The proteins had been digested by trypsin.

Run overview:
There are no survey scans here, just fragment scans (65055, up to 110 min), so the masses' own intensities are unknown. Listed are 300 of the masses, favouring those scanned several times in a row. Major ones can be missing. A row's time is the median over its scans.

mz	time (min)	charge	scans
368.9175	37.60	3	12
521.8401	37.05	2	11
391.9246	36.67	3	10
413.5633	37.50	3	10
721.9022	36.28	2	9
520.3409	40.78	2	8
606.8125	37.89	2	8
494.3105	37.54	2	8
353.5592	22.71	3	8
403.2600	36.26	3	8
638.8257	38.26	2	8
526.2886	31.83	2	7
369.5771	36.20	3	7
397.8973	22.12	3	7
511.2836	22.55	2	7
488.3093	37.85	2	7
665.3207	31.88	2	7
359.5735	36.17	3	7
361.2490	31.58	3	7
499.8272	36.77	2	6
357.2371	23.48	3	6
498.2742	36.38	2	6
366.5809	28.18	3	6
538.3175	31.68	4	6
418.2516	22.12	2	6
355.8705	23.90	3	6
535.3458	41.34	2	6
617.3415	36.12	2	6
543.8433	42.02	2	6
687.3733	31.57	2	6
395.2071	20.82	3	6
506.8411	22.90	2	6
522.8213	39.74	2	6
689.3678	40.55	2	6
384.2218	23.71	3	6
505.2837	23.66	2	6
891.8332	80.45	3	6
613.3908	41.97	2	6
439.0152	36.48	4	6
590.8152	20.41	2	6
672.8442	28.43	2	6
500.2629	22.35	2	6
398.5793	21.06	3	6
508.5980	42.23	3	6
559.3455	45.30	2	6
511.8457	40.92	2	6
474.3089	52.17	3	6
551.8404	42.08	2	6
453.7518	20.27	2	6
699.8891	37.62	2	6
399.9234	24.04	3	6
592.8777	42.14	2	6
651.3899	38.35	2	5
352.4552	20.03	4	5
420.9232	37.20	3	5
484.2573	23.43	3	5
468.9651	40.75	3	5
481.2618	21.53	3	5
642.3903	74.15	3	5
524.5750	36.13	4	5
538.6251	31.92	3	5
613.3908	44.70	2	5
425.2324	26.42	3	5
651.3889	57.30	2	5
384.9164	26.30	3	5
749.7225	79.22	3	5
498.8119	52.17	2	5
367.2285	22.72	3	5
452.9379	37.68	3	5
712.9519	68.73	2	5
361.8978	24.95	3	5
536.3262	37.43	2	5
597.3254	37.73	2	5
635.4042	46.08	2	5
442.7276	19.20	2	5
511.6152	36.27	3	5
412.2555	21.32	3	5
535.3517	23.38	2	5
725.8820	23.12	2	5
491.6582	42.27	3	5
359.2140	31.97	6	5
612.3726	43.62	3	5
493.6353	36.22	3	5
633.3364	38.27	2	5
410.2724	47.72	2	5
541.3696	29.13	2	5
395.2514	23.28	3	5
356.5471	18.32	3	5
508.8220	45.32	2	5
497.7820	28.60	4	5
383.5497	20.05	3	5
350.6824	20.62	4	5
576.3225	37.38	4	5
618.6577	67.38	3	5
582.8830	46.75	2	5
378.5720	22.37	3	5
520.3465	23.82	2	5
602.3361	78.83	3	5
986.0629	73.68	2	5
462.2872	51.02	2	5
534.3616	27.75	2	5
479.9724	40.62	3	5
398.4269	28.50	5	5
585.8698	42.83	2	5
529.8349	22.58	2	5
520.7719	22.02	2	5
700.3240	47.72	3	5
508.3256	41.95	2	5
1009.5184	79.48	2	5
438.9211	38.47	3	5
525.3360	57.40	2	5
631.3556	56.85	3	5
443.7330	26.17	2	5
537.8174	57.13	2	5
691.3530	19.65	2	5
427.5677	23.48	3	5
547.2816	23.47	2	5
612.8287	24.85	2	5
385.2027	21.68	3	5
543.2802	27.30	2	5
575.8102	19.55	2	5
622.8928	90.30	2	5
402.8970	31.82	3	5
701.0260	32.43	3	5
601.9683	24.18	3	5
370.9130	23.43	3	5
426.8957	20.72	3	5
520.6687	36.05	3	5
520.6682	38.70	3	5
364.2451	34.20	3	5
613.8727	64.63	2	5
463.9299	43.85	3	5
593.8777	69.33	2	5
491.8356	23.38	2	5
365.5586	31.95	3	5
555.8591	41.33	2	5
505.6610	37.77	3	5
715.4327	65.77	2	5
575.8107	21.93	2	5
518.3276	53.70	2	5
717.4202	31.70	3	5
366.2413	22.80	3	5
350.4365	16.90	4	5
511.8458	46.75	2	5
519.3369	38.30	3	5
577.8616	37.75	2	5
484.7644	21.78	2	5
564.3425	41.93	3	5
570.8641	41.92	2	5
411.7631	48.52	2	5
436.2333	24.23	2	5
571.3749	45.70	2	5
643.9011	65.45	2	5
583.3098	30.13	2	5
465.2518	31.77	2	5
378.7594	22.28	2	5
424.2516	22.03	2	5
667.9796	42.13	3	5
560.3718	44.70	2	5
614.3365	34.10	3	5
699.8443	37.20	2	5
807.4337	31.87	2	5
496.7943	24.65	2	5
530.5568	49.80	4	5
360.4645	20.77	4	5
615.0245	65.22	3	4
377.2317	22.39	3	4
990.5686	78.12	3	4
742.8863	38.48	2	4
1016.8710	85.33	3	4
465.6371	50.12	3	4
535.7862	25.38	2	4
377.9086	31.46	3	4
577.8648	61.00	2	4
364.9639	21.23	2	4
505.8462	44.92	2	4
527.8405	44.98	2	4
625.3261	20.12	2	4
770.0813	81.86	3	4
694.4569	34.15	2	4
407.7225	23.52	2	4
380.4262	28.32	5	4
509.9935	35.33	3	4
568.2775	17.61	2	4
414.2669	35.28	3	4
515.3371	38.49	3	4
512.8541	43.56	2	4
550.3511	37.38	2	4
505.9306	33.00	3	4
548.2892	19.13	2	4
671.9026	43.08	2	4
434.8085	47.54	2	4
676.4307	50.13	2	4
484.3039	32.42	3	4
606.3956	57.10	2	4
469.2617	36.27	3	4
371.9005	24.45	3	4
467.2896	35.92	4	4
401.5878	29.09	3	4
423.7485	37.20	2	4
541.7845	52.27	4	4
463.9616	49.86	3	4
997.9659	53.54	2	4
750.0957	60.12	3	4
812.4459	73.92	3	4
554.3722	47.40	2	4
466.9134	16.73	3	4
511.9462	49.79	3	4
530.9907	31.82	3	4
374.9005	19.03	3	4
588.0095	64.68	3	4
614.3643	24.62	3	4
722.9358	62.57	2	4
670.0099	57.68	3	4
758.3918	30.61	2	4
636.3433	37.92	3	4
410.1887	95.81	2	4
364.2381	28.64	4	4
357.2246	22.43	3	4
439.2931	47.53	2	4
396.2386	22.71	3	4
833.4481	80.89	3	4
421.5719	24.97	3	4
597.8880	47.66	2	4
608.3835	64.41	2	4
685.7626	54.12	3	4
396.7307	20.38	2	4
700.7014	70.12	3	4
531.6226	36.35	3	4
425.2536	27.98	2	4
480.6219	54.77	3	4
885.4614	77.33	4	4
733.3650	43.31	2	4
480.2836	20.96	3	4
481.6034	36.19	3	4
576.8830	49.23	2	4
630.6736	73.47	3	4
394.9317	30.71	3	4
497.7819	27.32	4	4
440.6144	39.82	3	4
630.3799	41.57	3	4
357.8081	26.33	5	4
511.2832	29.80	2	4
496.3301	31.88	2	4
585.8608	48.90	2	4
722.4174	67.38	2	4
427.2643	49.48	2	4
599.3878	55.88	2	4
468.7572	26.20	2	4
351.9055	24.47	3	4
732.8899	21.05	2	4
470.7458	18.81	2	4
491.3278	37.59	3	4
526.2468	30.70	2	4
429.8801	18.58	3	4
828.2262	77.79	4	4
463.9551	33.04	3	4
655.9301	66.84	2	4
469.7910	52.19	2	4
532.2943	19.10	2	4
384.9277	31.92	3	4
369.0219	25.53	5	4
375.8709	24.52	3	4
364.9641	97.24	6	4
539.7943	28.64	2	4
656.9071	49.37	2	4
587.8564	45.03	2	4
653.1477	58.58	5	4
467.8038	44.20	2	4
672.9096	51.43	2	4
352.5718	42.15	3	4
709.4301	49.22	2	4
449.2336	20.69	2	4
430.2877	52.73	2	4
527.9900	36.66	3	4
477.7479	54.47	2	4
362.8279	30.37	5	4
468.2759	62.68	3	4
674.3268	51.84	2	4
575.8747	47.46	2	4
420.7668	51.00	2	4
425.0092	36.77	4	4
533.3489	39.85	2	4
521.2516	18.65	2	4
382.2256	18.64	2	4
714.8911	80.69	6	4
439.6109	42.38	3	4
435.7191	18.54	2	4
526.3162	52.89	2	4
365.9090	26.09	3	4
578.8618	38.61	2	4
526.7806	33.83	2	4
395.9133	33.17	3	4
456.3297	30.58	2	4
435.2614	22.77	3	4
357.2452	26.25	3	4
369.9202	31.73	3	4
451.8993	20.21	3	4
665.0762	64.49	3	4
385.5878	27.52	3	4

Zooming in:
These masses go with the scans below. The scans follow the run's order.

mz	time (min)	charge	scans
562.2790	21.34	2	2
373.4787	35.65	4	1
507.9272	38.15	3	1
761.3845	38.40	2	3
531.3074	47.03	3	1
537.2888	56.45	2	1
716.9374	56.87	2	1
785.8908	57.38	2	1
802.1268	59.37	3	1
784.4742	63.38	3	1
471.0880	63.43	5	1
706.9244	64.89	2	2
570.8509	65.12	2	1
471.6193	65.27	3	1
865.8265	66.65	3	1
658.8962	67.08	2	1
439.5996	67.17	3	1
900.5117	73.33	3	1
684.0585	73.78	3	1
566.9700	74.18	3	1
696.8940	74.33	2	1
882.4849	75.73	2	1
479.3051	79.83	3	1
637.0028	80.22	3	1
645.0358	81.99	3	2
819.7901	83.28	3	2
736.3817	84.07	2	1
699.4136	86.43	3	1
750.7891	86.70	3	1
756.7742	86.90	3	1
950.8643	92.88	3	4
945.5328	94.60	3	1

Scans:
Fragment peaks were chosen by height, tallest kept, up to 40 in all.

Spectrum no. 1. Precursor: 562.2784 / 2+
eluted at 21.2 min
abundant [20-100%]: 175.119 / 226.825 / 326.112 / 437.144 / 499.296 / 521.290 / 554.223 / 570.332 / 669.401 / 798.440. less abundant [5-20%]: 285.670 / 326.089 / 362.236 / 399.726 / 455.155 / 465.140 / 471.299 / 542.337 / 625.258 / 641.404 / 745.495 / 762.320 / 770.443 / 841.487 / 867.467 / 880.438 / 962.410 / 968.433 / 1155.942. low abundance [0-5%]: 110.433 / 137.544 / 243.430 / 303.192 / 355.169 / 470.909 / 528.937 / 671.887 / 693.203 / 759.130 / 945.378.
Peaks accounted for: y(1) = 175.119, y(2) = 326.112, b(1) = 362.236, b(5)^2 = 399.726, y(3)-18 = 437.144, y(3) = 455.155, a(2) = 471.299, b(2) = 499.296, a(3) = 542.337, y(4) = 554.223, b(3) = 570.332, y(5) = 625.258, a(4) = 641.404, b(4) = 669.401, y(6) = 762.320, a(5) = 770.443, b(5) = 798.440
Matches:
1. [TMTpro]-GHAVEC[Trioxidation]R - fairly confident, 90%

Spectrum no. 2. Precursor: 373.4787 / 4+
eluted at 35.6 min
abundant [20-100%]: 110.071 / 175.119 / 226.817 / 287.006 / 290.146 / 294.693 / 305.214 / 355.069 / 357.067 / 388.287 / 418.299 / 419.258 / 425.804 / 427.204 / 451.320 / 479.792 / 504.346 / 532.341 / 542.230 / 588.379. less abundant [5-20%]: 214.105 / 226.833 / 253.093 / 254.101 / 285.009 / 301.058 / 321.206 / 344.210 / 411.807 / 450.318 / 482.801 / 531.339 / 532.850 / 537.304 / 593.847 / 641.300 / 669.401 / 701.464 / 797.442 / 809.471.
Peaks accounted for: immonium H = 110.071, y(1) = 175.119, y(3)^2 = 214.105, y(2) = 290.146, tag ion = 305.214, b(1) = 418.299, b(2)^2 = 425.804, y(3) = 427.204, b(4)^2 = 532.850, y(6)^2 = 537.304, y(4) = 542.230, y(5) = 641.300
Matches:
1. [TMTpro]-LK[TMTpro]VDHDR - confident, 99%

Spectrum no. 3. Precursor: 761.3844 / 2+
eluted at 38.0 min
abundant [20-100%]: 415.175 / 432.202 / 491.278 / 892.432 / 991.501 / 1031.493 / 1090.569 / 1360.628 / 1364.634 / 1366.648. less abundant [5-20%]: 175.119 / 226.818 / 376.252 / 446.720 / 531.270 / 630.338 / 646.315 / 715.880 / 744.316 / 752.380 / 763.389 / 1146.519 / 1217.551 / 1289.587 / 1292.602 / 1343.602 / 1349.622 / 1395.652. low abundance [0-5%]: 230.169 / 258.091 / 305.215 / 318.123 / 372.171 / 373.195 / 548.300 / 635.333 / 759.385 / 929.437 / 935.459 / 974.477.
Peaks accounted for: y(1) = 175.119, PC[Carbamidomethyl] internal = 258.091, tag ion = 305.215, y(2)-17 = 318.123, b(1) = 376.252, y(3)-17 = 415.175, y(3) = 432.202, b(2) = 491.278, y(4) = 531.270, b(3) = 548.300, y(5) = 630.338, b(4) = 635.333, precursor-18^2 = 752.380, y(6) = 759.385, b(5) = 763.389, b(6) = 892.432, y(8) = 974.477, b(7) = 991.501, y(9) = 1031.493, b(8) = 1090.569, y(10) = 1146.519
Matches:
1. [TMTpro]-ADGSQEVVPC[Carbamidomethyl]R - confident, 99%

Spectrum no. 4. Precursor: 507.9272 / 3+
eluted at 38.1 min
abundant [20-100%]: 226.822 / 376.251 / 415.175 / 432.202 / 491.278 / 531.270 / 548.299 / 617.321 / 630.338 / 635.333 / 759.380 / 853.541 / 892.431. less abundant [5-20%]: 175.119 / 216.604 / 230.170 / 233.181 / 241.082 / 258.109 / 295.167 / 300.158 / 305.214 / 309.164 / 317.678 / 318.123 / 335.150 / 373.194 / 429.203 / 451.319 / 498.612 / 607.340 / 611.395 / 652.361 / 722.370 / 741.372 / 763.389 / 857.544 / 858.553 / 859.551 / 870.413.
Same neutral mass as scan 3, at another charge and at about the same time. The peaks in common include that scan's b(4), b(5), b(6), y(1), y(3), y(4), y(5) and y(6).
Peaks accounted for: y(1) = 175.119, y(3)^2 = 216.604, QE internal = 258.109, tag ion = 305.214, y(2)-17 = 318.123, y(2) = 335.150, b(1) = 376.251, y(3)-17 = 415.175, y(3) = 432.202, b(2) = 491.278, y(4) = 531.270, b(3) = 548.299, a(4) = 607.340, b(4)-18 = 617.321, y(5) = 630.338, b(4) = 635.333, y(6)-18 = 741.372, y(6) = 759.380, b(5) = 763.389, y(7)-17 = 870.413, b(6) = 892.431
Matches:
1. [TMTpro]-ADGSQEVVPC[Carbamidomethyl]R - confident, 99%

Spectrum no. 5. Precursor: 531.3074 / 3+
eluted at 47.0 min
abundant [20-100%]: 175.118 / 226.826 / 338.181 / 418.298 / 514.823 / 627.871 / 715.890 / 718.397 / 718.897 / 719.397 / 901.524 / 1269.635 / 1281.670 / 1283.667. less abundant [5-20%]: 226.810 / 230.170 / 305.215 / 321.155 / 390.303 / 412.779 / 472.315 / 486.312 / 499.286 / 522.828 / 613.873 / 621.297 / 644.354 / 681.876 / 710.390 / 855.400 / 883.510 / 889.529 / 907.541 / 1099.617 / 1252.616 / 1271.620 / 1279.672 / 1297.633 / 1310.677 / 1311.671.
Peaks accounted for: y(1) = 175.118, tag ion = 305.215, y(2)-17 = 321.155, y(2) = 338.181, b(2)^2 = 412.779, b(3)^2 = 486.312, b(4)^2 = 514.823, y(5) = 621.297, b(6)^2 = 627.871, y(7) = 855.400
Matches:
1. [TMTpro]-K[TMTpro]SFGPEYR - confident, 99%

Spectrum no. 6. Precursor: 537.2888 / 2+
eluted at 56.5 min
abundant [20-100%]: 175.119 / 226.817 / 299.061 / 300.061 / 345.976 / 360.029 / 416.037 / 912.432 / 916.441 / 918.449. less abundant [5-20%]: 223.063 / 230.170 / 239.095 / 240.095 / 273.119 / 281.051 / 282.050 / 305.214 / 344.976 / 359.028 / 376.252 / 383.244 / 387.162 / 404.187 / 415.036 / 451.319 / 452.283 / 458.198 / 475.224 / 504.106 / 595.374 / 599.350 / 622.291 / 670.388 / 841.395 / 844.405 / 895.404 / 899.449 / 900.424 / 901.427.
Peaks accounted for: y(1) = 175.119, y(2)-17 = 273.119, tag ion = 305.214, y(4)-17 = 387.162, y(4) = 404.187, b(1) = 452.283, y(5)-17 = 458.198, y(5) = 475.224, b(2) = 599.350, y(6) = 622.291, b(3) = 670.388, b(6) = 899.449
Matches:
1. [TMTpro]-FFAGGDR - confident, 98%

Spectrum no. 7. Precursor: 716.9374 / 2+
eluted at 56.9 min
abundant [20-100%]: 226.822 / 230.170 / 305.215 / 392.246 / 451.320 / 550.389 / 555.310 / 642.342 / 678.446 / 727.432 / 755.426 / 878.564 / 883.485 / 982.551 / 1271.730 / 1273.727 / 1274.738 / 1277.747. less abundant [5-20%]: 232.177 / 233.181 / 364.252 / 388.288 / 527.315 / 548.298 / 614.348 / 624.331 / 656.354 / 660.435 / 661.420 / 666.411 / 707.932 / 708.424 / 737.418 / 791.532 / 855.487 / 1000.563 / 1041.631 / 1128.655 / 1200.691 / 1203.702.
Peaks accounted for: tag ion = 305.215, a(1) = 364.252, b(1) = 392.246, y(1) = 451.320, a(2) = 527.315, y(2) = 550.389, b(2) = 555.310, a(3) = 614.348, b(3)-18 = 624.331, b(3) = 642.342, y(3)-18 = 660.435, y(3)-17 = 661.420, y(3) = 678.446, precursor-18^2 = 707.932, precursor-17^2 = 708.424, a(4) = 727.432, b(4)-18 = 737.418, b(4) = 755.426, y(4) = 791.532, a(5) = 855.487, y(5) = 878.564, b(5) = 883.485, b(6) = 982.551, y(6) = 1041.631
Matches:
1. [TMTpro]-SYSIQVK[TMTpro] - confident, 99%

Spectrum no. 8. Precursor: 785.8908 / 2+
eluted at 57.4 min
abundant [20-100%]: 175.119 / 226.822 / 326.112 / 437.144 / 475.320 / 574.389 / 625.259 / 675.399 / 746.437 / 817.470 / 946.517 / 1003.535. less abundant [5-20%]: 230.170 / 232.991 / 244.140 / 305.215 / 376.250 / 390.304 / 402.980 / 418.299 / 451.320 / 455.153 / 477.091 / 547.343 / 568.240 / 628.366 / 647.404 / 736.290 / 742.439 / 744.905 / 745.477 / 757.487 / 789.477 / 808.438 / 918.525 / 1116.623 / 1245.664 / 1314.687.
Peaks accounted for: y(1) = 175.119, tag ion = 305.215, y(2) = 326.112, a(1) = 390.304, b(1) = 418.299, y(3)-18 = 437.144, y(3) = 455.153, b(2) = 547.343, y(4) = 568.240, y(5) = 625.259, a(3) = 647.404, b(3) = 675.399, y(6)-18 = 736.290, b(4) = 746.437, a(5) = 789.477, b(5) = 817.470, a(6) = 918.525, b(6) = 946.517, b(7) = 1003.535, b(8) = 1116.623, b(9) = 1245.664
Matches:
1. [TMTpro]-IEQAAEGLEC[Trioxidation]R - fairly confident, 90%

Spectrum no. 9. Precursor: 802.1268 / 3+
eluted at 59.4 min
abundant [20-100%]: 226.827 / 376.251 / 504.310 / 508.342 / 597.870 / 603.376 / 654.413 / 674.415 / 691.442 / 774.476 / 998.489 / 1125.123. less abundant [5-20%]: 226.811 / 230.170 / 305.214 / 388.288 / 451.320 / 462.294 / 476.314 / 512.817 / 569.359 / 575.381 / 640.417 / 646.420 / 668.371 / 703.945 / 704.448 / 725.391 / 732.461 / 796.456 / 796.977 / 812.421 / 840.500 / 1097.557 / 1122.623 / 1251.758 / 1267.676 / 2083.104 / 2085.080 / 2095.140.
Peaks accounted for: tag ion = 305.214, y(1) = 451.320, b(3)^2 = 462.294, y(2) = 508.342, b(4)^2 = 512.817, b(5)^2 = 569.359, b(6)^2 = 597.870, b(7)^2 = 654.413, y(3) = 668.371, b(8)^2 = 703.945, b(8)^2 13C = 704.448, y(4) = 725.391, b(9)^2 = 732.461, precursor-17^3 = 796.456, b(10)^2 = 796.977, y(5) = 812.421, b(11)^2 = 840.500, y(7) = 998.489, y(8) = 1097.557
Matches:
1. [TMTpro]-K[TMTpro]GETLGLVGESGC[Carbamidomethyl]GK[TMTpro] - confident, 99%

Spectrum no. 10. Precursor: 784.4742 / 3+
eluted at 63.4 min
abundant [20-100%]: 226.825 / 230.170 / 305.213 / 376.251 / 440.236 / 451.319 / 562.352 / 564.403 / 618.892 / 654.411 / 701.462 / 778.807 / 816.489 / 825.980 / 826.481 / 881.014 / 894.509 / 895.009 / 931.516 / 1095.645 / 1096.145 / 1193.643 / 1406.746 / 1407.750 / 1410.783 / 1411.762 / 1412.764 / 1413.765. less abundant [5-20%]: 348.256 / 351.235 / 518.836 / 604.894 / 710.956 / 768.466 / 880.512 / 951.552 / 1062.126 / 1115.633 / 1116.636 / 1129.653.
Peaks accounted for: tag ion = 305.213, y(3)^2 = 351.235, y(1) = 451.319, b(4)^2 = 518.836, b(5)^2 = 562.352, y(2) = 564.403, b(6)^2 = 618.892, b(7)^2 = 654.411, y(3) = 701.462, b(8)^2 = 710.956, b(9)^2 = 768.466, y(4) = 816.489, b(10)^2 = 825.980, b(10)^2 13C = 826.481, b(11)^2 = 894.509, b(11)^2 13C = 895.009, y(5) = 931.516, y(7) = 1115.633, y(7) 13C = 1116.636
Matches:
1. [TMTpro]-K[TMTpro]LGESIAIDDHIK[TMTpro] - confident, 99%

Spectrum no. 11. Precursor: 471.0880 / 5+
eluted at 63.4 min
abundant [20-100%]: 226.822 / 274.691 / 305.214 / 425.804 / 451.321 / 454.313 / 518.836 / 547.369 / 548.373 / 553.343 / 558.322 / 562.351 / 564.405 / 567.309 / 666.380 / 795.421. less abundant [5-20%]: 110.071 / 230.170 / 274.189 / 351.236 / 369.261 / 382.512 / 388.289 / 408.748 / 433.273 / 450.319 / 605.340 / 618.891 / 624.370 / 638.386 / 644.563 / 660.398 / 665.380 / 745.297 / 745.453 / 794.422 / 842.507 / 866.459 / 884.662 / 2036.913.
Same neutral mass as scan 10, at another charge and at about the same time. The peaks in common include that scan's b(4)^2, b(5)^2, b(6)^2, y(1), y(2) and y(3)^2.
Peaks accounted for: immonium H = 110.071, y(2)-17^2 = 274.189, tag ion = 305.214, y(3)^2 = 351.236, b(1)^2 = 369.261, y(4)^2 = 408.748, b(2)^2 = 425.804, y(1) = 451.321, b(3)^2 = 454.313, b(4)^2 = 518.836, y(2)-17 = 547.369, b(5)-18^2 = 553.343, y(7)^2 = 558.322, b(5)^2 = 562.351, y(2) = 564.405, b(6)^2 = 618.891
Matches:
1. [TMTpro]-K[TMTpro]LGESIAIDDHIK[TMTpro] - confident, 99%

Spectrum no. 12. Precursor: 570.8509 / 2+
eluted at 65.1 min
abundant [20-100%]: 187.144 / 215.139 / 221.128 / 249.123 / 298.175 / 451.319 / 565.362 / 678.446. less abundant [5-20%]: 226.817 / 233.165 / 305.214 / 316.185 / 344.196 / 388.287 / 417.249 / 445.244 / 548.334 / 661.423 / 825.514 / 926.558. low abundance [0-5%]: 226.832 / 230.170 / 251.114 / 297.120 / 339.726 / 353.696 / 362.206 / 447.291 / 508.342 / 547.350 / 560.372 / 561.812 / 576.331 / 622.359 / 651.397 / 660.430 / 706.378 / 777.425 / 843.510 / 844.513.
Peaks accounted for: a(2) = 187.144, b(2) = 215.139, TF-28 internal = 221.128, TF internal = 249.123, b(3)-18 = 298.175, tag ion = 305.214, b(3) = 316.185, LTF-18 internal = 344.196, LTF internal = 362.206, b(4)-18 = 445.244, y(1) = 451.319, y(2)-18 = 547.350, y(2)-17 = 548.334, y(2) = 565.362, y(3)-18 = 660.430, y(3)-17 = 661.423, y(3) = 678.446, y(4) = 825.514, y(5) = 926.558
Matches:
1. TLTFLNK[TMTpro] - confident, 99%

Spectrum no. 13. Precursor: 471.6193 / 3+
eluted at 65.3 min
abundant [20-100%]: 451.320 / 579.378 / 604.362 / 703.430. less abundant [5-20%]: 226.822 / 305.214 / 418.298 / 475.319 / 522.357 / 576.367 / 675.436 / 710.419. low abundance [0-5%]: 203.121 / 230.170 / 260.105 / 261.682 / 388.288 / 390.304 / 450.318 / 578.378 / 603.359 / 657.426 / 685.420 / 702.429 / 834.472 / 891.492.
Peaks accounted for: MGA internal = 260.105, y(2)^2 = 261.682, tag ion = 305.214, a(1) = 390.304, b(1) = 418.298, y(1) = 451.320, b(2) = 475.319, y(2) = 522.357, a(3) = 576.367, y(3) = 579.378, b(3) = 604.362, a(4) = 675.436, b(4)-18 = 685.420, b(4) = 703.430, y(4) = 710.419, b(5) = 834.472, b(6) = 891.492
Matches:
1. [TMTpro]-LGEVMGAK[TMTpro] - confident, 99%

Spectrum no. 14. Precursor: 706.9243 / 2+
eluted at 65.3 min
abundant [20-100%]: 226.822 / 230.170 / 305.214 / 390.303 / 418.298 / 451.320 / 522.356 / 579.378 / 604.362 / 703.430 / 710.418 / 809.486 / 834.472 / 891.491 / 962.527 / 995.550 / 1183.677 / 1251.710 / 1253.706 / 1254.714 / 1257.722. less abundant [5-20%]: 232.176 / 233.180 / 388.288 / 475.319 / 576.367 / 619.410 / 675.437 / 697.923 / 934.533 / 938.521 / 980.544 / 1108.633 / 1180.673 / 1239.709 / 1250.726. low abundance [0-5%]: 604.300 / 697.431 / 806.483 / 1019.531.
Same neutral mass as scan 13, at another charge and at about the same time. Shared peaks include that scan's b(3), b(4), b(5), b(6), y(1), y(2), y(3) and y(4).
Peaks accounted for: tag ion = 305.214, a(1) = 390.303, b(1) = 418.298, y(1) = 451.320, b(2) = 475.319, y(2) = 522.356, a(3) = 576.367, y(3) = 579.378, b(3) = 604.362, a(4) = 675.437, precursor-18^2 = 697.923, b(4) = 703.430, y(4) = 710.418, y(5) = 809.486, b(5) = 834.472, b(6) = 891.491, a(7) = 934.533, y(6) = 938.521, b(7) = 962.527, y(7) = 995.550
Matches:
1. [TMTpro]-LGEVMGAK[TMTpro] - confident, 99%

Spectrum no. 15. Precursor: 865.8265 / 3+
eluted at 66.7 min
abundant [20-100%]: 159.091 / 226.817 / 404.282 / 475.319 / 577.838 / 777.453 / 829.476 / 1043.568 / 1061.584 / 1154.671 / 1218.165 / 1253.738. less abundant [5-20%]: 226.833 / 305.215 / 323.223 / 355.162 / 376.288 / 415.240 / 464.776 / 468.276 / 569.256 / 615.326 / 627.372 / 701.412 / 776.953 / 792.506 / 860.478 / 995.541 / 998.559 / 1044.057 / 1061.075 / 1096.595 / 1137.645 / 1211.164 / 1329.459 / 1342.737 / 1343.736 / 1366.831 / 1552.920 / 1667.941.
Peaks accounted for: immonium W = 159.091, tag ion = 305.215, PEQ internal = 355.162, a(1) = 376.288, b(1) = 404.282, b(2) = 475.319, PEQVD internal = 569.256, y(7)^2 = 577.838, y(8)^2 = 627.372, b(4) = 701.412, y(10)^2 = 776.953, y(10)^2 13C = 777.453, y(4) = 792.506, b(5) = 829.476, b(7) = 1043.568, y(15)^2 = 1061.075, y(16)^2 = 1096.595, y(7)-17 = 1137.645, y(7) = 1154.671, b(16)^2 = 1211.164, y(8) = 1253.738, b(9) = 1342.737, b(9) 13C = 1343.736, y(9) = 1366.831, y(10) = 1552.920, y(11) = 1667.941
Matches:
1. [TMTpro]-VAPEQVDWIVPHQANK[TMTpro]R - confident, 99%

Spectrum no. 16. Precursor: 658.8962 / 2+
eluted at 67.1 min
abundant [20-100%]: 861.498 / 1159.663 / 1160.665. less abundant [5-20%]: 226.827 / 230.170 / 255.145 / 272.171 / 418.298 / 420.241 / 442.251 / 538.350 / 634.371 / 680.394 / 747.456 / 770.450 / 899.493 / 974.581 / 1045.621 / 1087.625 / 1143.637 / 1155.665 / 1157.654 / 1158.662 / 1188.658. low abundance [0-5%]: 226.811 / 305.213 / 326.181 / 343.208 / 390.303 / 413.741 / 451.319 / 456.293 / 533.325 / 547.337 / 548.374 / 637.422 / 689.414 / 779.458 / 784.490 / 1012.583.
Peaks accounted for: y(2)-17 = 255.145, y(2) = 272.171, tag ion = 305.213, y(3)-17 = 326.181, y(3) = 343.208, a(1) = 390.303, b(1) = 418.298, y(4) = 456.293, b(2) = 547.337, b(3) = 634.371, b(4) = 747.456, y(7) = 770.450, b(5) = 861.498, y(8) = 899.493, b(6) = 974.581, b(7) = 1045.621
Matches:
1. [TMTpro]-LESLNIAPR - confident, 99%

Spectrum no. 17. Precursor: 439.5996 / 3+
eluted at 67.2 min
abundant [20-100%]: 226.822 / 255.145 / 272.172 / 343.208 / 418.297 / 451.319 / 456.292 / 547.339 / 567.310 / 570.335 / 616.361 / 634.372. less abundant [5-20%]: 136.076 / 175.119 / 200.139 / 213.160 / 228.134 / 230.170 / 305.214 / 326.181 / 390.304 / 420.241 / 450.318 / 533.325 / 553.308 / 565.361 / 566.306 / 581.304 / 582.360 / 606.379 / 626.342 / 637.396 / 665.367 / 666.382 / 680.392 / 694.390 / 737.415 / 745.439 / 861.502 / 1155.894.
The same neutral mass as scan 16, at another charge and at about the same time. The peaks in common include scan 16's b(1), b(2), b(3), b(5), y(2), y(3) and y(4).
Peaks accounted for: y(1) = 175.119, LN-28 internal = 200.139, LN internal = 228.134, y(2)-17 = 255.145, y(2) = 272.172, tag ion = 305.214, y(3)-17 = 326.181, y(3) = 343.208, a(1) = 390.304, b(1) = 418.297, y(4) = 456.292, b(2) = 547.339, y(5)-17 = 553.308, y(5) = 570.335, a(3) = 606.379, b(3)-18 = 616.361, b(3) = 634.372, b(5) = 861.502
Matches:
1. [TMTpro]-LESLNIAPR - confident, 99%

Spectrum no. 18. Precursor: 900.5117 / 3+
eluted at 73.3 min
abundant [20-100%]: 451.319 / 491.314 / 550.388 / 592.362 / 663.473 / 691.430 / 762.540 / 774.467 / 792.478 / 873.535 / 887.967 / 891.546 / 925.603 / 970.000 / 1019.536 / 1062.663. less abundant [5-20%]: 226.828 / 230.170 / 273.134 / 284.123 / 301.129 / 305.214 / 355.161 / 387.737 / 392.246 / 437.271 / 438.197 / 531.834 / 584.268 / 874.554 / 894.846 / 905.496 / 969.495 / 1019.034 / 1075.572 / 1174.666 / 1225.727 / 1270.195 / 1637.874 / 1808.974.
Peaks accounted for: YH-28 internal = 273.134, PAD internal = 284.123, YH internal = 301.129, tag ion = 305.214, PADA internal = 355.161, b(1) = 392.246, y(1) = 451.319, b(2) = 491.314, y(6)^2 = 531.834, y(2) = 550.388, PADATQ internal = 584.268, b(3) = 592.362, y(3) = 663.473, b(4) = 691.430, y(4) = 762.540, b(5)-18 = 774.467, b(5) = 792.478, b(6)-18 = 873.535, b(14)^2 = 887.967, b(6) = 891.546, precursor-17^3 = 894.846, y(5) = 925.603, b(15)^2 = 969.495, b(15)^2 13C = 970.000, b(16)^2 = 1019.034, b(16)^2 13C = 1019.536, y(6) = 1062.663, b(17)^2 = 1075.572, b(9) = 1174.666, y(7) = 1225.727, b(13) = 1637.874, y(13) = 1808.974
Matches:
1. [TMTpro]-SVTVTVPADATQYHYVIVK[TMTpro] - confident, 99%

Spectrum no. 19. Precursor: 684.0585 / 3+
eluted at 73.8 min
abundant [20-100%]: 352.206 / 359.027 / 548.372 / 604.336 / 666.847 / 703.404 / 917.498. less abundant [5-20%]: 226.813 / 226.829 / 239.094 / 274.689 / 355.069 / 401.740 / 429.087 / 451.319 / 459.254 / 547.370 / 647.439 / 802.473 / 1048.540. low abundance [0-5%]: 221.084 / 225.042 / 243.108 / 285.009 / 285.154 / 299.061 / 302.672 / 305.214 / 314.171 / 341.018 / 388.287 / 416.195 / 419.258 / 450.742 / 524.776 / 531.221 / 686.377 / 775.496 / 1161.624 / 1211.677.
Peaks accounted for: NGA internal = 243.108, y(2)^2 = 274.689, GQV internal = 285.154, tag ion = 305.214, VVD internal = 314.171, MLNG internal = 416.195, b(1) = 419.258, y(1) = 451.319, b(2)-17 = 459.254, y(2) = 548.372, b(3) = 604.336, y(3) = 647.439, b(4)-17 = 686.377, b(4) = 703.404, y(5) = 775.496, b(5) = 802.473, b(6) = 917.498, b(7) = 1048.540, b(8) = 1161.624
Matches:
1. [TMTpro]-NGQVVDMLNGAVPK[TMTpro] - confident, 99%

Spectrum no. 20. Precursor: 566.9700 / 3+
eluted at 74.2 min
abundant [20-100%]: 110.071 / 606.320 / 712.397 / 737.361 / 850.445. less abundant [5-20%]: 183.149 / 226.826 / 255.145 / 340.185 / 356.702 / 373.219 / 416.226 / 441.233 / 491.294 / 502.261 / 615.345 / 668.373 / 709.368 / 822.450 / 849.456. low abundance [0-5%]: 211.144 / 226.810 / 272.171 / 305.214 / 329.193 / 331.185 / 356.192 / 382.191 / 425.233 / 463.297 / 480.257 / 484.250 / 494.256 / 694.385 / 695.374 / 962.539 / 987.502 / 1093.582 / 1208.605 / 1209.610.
Peaks accounted for: immonium H = 110.071, PL-28 internal = 183.149, PL internal = 211.144, y(2)-17 = 255.145, y(2) = 272.171, tag ion = 305.214, PLE internal = 340.185, y(3)-17 = 356.192, y(6)^2 = 356.702, y(3) = 373.219, MLH internal = 382.191, y(7)-18^2 = 416.226, y(7)^2 = 425.233, PLET internal = 441.233, a(1) = 463.297, y(4)-18 = 484.250, b(1) = 491.294, b(5)^2 = 494.256, y(4) = 502.261, b(2) = 606.320, y(5) = 615.345, y(6)-18 = 694.385, y(6)-17 = 695.374, a(3) = 709.368, y(6) = 712.397, b(3) = 737.361, a(4) = 822.450, y(7) = 849.456, b(4) = 850.445, y(8) = 962.539, b(5) = 987.502, y(9) = 1093.582, y(10) = 1208.605, y(10) 13C = 1209.610
Matches:
1. [TMTpro]-WN[Deamidated]MLHPLETPR - confident, 99%

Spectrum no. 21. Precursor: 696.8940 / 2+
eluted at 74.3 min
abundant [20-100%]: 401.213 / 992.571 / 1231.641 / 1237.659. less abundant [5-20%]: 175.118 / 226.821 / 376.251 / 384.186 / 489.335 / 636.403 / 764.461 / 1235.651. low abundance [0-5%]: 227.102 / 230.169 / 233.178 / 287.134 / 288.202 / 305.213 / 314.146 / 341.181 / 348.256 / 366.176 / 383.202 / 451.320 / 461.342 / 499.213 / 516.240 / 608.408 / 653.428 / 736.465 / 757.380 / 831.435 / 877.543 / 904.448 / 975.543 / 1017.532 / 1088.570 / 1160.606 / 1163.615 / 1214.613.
Peaks accounted for: y(1) = 175.118, PE internal = 227.102, y(2)-17 = 287.134, tag ion = 305.213, a(1) = 348.256, b(1) = 376.251, y(3)-18 = 383.202, y(3)-17 = 384.186, y(3) = 401.213, a(2) = 461.342, b(2) = 489.335, y(4)-17 = 499.213, y(4) = 516.240, a(3) = 608.408, b(3) = 636.403, a(4) = 736.465, y(6) = 757.380, b(4) = 764.461, b(5) = 877.543, y(7) = 904.448, b(6)-17 = 975.543, b(6) = 992.571, y(8) = 1017.532
Matches:
1. [TMTpro]-ALFQLDPER - confident, 99%

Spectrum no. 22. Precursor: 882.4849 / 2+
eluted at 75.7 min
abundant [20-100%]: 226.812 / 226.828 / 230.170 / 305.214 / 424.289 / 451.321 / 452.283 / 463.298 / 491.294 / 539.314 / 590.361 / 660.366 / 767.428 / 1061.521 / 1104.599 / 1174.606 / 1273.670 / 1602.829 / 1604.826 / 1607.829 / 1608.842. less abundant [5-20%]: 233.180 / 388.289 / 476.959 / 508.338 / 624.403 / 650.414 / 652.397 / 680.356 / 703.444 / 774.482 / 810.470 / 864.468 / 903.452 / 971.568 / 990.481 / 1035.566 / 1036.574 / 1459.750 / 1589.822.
Peaks accounted for: tag ion = 305.214, a(1) = 463.298, b(1) = 491.294, b(2) = 590.361, y(6) = 660.366, b(3) = 703.444, b(4) = 774.482, y(9) = 903.452, b(7)-18 = 971.568, y(10) = 990.481, y(11) = 1061.521, b(8) = 1104.599, y(12) = 1174.606, y(13) = 1273.670
Matches:
1. [TMTpro]-WVIASGADGVITDR - confident, 99%

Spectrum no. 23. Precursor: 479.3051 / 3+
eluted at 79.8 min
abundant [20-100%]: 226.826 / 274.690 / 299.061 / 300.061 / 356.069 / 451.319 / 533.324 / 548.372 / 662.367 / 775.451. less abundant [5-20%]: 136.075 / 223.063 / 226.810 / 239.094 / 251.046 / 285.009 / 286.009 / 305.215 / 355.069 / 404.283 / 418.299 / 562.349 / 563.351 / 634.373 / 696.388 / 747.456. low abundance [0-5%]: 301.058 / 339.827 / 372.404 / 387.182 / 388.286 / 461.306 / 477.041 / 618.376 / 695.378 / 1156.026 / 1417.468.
Peaks accounted for: y(2)^2 = 274.690, tag ion = 305.215, b(1) = 418.299, y(1) = 451.319, b(2) = 533.324, y(2) = 548.372, a(3) = 634.373, b(3) = 662.367, a(4) = 747.456, b(4) = 775.451
Matches:
1. [TMTpro]-LDELIPK[TMTpro] - tentative, 55%
2. [TMTpro]-LDELLPK[TMTpro] - doubtful, 30%

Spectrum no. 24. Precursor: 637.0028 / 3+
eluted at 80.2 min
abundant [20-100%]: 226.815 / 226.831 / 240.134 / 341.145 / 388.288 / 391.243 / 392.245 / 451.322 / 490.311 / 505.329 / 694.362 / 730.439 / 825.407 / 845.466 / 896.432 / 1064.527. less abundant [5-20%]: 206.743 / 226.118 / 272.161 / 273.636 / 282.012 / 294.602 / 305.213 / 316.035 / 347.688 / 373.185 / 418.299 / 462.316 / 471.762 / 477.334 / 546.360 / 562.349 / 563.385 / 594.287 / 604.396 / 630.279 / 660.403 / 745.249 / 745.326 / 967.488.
Peaks accounted for: PQ internal = 226.118, PAA internal = 240.134, tag ion = 305.213, PQD internal = 341.145, y(5)^2 = 347.688, PFQ internal = 373.185, b(1) = 392.245, a(2) = 477.334, b(2) = 505.329, y(5) = 694.362, b(4) = 730.439, y(6) = 825.407, b(5) = 845.466, y(7) = 896.432, y(8) = 967.488, y(9) = 1064.527
Matches:
1. [TMTpro]-SLPQDPAAMPFQFR - confident, 99%

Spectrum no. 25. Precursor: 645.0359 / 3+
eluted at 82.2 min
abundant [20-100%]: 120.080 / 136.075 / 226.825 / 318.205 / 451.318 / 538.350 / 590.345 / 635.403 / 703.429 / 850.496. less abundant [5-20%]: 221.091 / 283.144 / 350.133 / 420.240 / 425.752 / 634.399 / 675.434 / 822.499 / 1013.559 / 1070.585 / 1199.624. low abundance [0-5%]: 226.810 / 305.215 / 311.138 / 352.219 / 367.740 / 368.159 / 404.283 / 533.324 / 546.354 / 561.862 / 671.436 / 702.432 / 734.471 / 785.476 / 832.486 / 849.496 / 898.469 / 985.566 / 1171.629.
Peaks accounted for: immonium F = 120.080, immonium Y = 136.075, YG internal = 221.091, FY-28 internal = 283.144, tag ion = 305.215, FY internal = 311.138, y(3)^2 = 318.205, YGE internal = 350.133, y(4)^2 = 367.740, FYG internal = 368.159, b(1) = 420.240, y(1) = 451.318, b(2) = 533.324, y(2) = 538.350, b(3) = 590.345, y(3) = 635.403, a(4) = 675.434, b(4) = 703.429, y(4) = 734.471, a(5) = 822.499, b(5)-18 = 832.486, b(5) = 850.496, a(6) = 985.566, b(6) = 1013.559, b(7) = 1070.585, a(8) = 1171.629, b(8) = 1199.624
Matches:
1. [TMTpro]-DLGLFYGEVPSK[TMTpro] - confident, 99%

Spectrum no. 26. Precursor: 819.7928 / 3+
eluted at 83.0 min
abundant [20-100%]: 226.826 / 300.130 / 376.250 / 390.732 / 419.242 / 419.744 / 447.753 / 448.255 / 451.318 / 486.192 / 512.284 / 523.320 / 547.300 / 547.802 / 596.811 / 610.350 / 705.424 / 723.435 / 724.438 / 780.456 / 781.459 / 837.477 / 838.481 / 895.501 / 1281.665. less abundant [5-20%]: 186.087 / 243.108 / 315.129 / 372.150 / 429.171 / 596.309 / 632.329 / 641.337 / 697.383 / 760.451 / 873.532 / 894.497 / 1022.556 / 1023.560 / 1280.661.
Peaks accounted for: b(1) = 376.250, y(1) = 451.318, y(3) = 697.383, b(5) = 760.451, b(6) = 873.532
Matches:
1. [TMTpro]-ALVDGIGQGGIYLAQN[Deamidated]MK[TMTpro] - doubtful, 30%
2. [TMTpro]-ALVDGIGQ[Deamidated]GGIYLAQNMK[TMTpro] - doubtful, 10%

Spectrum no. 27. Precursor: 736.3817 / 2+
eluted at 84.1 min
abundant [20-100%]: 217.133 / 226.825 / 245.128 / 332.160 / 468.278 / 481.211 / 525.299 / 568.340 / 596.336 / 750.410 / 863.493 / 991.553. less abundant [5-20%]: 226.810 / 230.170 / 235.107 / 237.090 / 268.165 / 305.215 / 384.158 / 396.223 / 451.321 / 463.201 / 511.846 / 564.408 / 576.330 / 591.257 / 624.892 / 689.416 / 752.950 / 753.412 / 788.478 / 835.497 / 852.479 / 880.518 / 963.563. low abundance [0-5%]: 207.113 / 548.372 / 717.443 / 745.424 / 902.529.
Peaks accounted for: FS-28 internal = 207.113, PF-28 internal = 217.133, FS internal = 235.107, y(2) = 237.090, PF internal = 245.128, PGL internal = 268.165, tag ion = 305.215, PFS internal = 332.160, y(3) = 384.158, PGLQ internal = 396.223, y(4)-18 = 463.201, b(1) = 468.278, y(4) = 481.211, b(2) = 525.299, a(3) = 568.340, y(5)-18 = 591.257, b(3) = 596.336, b(5) = 750.410, a(6) = 835.497, b(6) = 863.493, a(7) = 963.563, b(7) = 991.553
Matches:
1. [TMTpro]-YGAPGLQPFSM - confident, 99%

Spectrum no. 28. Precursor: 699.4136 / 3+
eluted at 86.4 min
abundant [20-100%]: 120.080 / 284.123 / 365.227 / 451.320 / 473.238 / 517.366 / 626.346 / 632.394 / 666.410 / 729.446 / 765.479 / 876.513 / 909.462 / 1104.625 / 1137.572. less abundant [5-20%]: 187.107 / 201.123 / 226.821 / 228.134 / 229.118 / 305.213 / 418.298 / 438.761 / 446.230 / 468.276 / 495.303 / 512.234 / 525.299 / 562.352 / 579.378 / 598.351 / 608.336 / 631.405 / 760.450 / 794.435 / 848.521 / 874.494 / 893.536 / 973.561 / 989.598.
Peaks accounted for: immonium F = 120.080, VS internal = 187.107, LD-28 internal = 201.123, VQ internal = 228.134, LD internal = 229.118, tag ion = 305.213, b(1) = 418.298, y(5)-17^2 = 438.761, y(1) = 451.320, DPFL internal = 473.238, b(2) = 517.366, y(2)-17 = 562.352, y(2) = 579.378, b(3) = 632.394, y(3) = 666.410, b(4) = 729.446, y(4) = 765.479, a(5) = 848.521, b(5) = 876.513, y(5) = 893.536, b(6) = 989.598, b(7) = 1104.625
Matches:
1. [TMTpro]-LVDPFLDVQVSQK[TMTpro] - confident, 99%

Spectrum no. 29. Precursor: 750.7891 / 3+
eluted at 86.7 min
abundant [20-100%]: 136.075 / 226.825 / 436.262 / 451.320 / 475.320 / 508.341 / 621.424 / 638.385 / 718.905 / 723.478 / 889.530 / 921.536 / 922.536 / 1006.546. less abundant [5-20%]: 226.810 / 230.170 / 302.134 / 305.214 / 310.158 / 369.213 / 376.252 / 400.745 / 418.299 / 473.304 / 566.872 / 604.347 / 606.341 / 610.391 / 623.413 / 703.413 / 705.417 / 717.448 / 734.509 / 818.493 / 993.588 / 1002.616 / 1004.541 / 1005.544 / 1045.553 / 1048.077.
Peaks accounted for: EAT internal = 302.134, tag ion = 305.214, b(1) = 418.299, y(1) = 451.320, y(2) = 508.341, y(3) = 621.424, b(4) = 717.448, y(4) = 734.509, b(5) = 818.493, b(6) = 889.530, b(7) = 1002.616
Matches:
1. [TMTpro]-IVEATALTDGQILIGK[TMTpro] - confident, 99%

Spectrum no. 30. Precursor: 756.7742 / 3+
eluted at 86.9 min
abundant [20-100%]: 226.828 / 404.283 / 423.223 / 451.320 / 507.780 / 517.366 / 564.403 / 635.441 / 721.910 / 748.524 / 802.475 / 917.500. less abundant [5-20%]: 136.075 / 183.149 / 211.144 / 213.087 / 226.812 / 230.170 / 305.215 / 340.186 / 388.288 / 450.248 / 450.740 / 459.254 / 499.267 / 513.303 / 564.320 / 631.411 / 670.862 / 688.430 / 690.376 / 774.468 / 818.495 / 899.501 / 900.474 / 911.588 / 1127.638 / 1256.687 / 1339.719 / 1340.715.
Peaks accounted for: immonium Y = 136.075, PI-28 internal = 183.149, PI internal = 211.144, DP internal = 213.087, tag ion = 305.215, PIE internal = 340.186, b(1) = 404.283, y(1) = 451.320, b(2) = 517.366, y(2) = 564.403, b(3) = 631.411, y(3) = 635.441, b(4) = 688.430, y(4) = 748.524, b(5) = 802.475, b(6)-17 = 900.474, y(5) = 911.588, b(6) = 917.500, b(8) = 1127.638, b(9) = 1256.687, b(10)-18 = 1339.719, b(10)-18 13C = 1340.715
Matches:
1. [TMTpro]-VINGNDPIETYLALK[TMTpro] - confident, 99%

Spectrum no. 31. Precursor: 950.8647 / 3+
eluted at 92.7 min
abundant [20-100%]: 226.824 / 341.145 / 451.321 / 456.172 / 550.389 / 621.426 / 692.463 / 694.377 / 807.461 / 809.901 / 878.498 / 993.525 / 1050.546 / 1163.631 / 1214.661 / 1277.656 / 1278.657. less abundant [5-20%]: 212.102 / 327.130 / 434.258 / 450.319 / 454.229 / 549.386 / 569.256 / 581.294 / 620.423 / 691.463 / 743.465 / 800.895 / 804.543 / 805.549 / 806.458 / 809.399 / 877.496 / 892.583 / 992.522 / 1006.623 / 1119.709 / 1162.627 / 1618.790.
Peaks accounted for: PN internal = 212.102, DPN internal = 327.130, PNE internal = 341.145, b(1) = 434.258, y(1) = 451.321, PNEL internal = 454.229, DPNE internal = 456.172, y(2) = 550.389, b(2) = 581.294, y(3) = 621.426, y(4) = 692.463, b(3) = 694.377, b(4)-64 = 743.465, y(5) = 805.549, b(4) = 807.461, b(5) = 878.498, y(6) = 892.583, b(6) = 993.525, y(7) = 1006.623, b(7) = 1050.546, y(8) = 1119.709, b(8) = 1163.631, b(9)-64 = 1214.661, b(9) = 1278.657, b(12) = 1618.790
Matches:
1. [TMTpro]-EM[Oxidation]LIADGIDPNELLNSLAAVK[TMTpro] - confident, 99%

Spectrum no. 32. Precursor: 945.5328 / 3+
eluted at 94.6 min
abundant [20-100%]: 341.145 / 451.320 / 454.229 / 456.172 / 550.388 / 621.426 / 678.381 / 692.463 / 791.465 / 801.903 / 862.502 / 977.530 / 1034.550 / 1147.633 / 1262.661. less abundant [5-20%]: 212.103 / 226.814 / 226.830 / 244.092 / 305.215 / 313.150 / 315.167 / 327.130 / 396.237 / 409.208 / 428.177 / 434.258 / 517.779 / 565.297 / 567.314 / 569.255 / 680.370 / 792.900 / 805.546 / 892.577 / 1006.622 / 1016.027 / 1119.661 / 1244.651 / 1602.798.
Compared with scan 31, the neutral mass is about 16.00 Da lighter. The peaks in common include scan 31's b(1), y(1), y(2), y(3), y(4), y(5), y(6) and y(7). Shifted by that mass: that scan's b(2) to 565.297, b(3) to 678.381, b(4) to 791.465, b(5) to 862.502, b(6) to 977.530.
Peaks accounted for: PN internal = 212.103, NE internal = 244.092, tag ion = 305.215, LNS internal = 315.167, DPN internal = 327.130, PNE internal = 341.145, b(1) = 434.258, y(1) = 451.320, PNEL internal = 454.229, DPNE internal = 456.172, y(2) = 550.388, b(2) = 565.297, PNELL internal = 567.314, y(3) = 621.426, b(3) = 678.381, y(4) = 692.463, b(4) = 791.465, y(5) = 805.546, b(5) = 862.502, y(6) = 892.577, b(6) = 977.530, y(7) = 1006.622, b(7) = 1034.550, b(8) = 1147.633, b(9)-18 = 1244.651, b(9) = 1262.661, b(12) = 1602.798
Matches:
1. [TMTpro]-EMLIADGIDPNELLNSLAAVK[TMTpro] - confident, 99%

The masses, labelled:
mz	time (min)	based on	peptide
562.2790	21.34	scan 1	[TMTpro]-GHAVEC[Trioxidation]R
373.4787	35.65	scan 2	[TMTpro]-LK[TMTpro]VDHDR
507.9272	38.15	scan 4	[TMTpro]-ADGSQEVVPC[Carbamidomethyl]R
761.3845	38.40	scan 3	[TMTpro]-ADGSQEVVPC[Carbamidomethyl]R
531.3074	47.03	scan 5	[TMTpro]-K[TMTpro]SFGPEYR
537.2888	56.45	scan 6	[TMTpro]-FFAGGDR
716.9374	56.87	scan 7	[TMTpro]-SYSIQVK[TMTpro]
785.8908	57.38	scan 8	[TMTpro]-IEQAAEGLEC[Trioxidation]R
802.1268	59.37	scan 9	[TMTpro]-K[TMTpro]GETLGLVGESGC[Carbamidomethyl]GK[TMTpro]
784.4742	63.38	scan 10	[TMTpro]-K[TMTpro]LGESIAIDDHIK[TMTpro]
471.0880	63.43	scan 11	[TMTpro]-K[TMTpro]LGESIAIDDHIK[TMTpro]
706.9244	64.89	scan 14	[TMTpro]-LGEVMGAK[TMTpro]
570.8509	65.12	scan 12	TLTFLNK[TMTpro]
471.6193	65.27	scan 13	[TMTpro]-LGEVMGAK[TMTpro]
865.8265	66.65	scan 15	[TMTpro]-VAPEQVDWIVPHQANK[TMTpro]R
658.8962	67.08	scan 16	[TMTpro]-LESLNIAPR
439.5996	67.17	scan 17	[TMTpro]-LESLNIAPR
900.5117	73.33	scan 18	[TMTpro]-SVTVTVPADATQYHYVIVK[TMTpro]
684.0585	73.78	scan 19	[TMTpro]-NGQVVDMLNGAVPK[TMTpro]
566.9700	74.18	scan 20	[TMTpro]-WN[Deamidated]MLHPLETPR
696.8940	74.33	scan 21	[TMTpro]-ALFQLDPER
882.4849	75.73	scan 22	[TMTpro]-WVIASGADGVITDR
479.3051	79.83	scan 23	[TMTpro]-LDELIPK[TMTpro] (I or L uncertain)
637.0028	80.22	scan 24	[TMTpro]-SLPQDPAAMPFQFR
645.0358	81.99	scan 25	[TMTpro]-DLGLFYGEVPSK[TMTpro]
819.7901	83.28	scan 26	[TMTpro]-ALVDGIGQGGIYLAQN[Deamidated]MK[TMTpro] (only a guess)
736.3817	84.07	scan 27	[TMTpro]-YGAPGLQPFSM
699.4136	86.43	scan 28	[TMTpro]-LVDPFLDVQVSQK[TMTpro]
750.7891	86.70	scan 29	[TMTpro]-IVEATALTDGQILIGK[TMTpro]
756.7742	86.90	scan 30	[TMTpro]-VINGNDPIETYLALK[TMTpro]
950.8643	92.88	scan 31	[TMTpro]-EM[Oxidation]LIADGIDPNELLNSLAAVK[TMTpro]
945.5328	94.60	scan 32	[TMTpro]-EMLIADGIDPNELLNSLAAVK[TMTpro]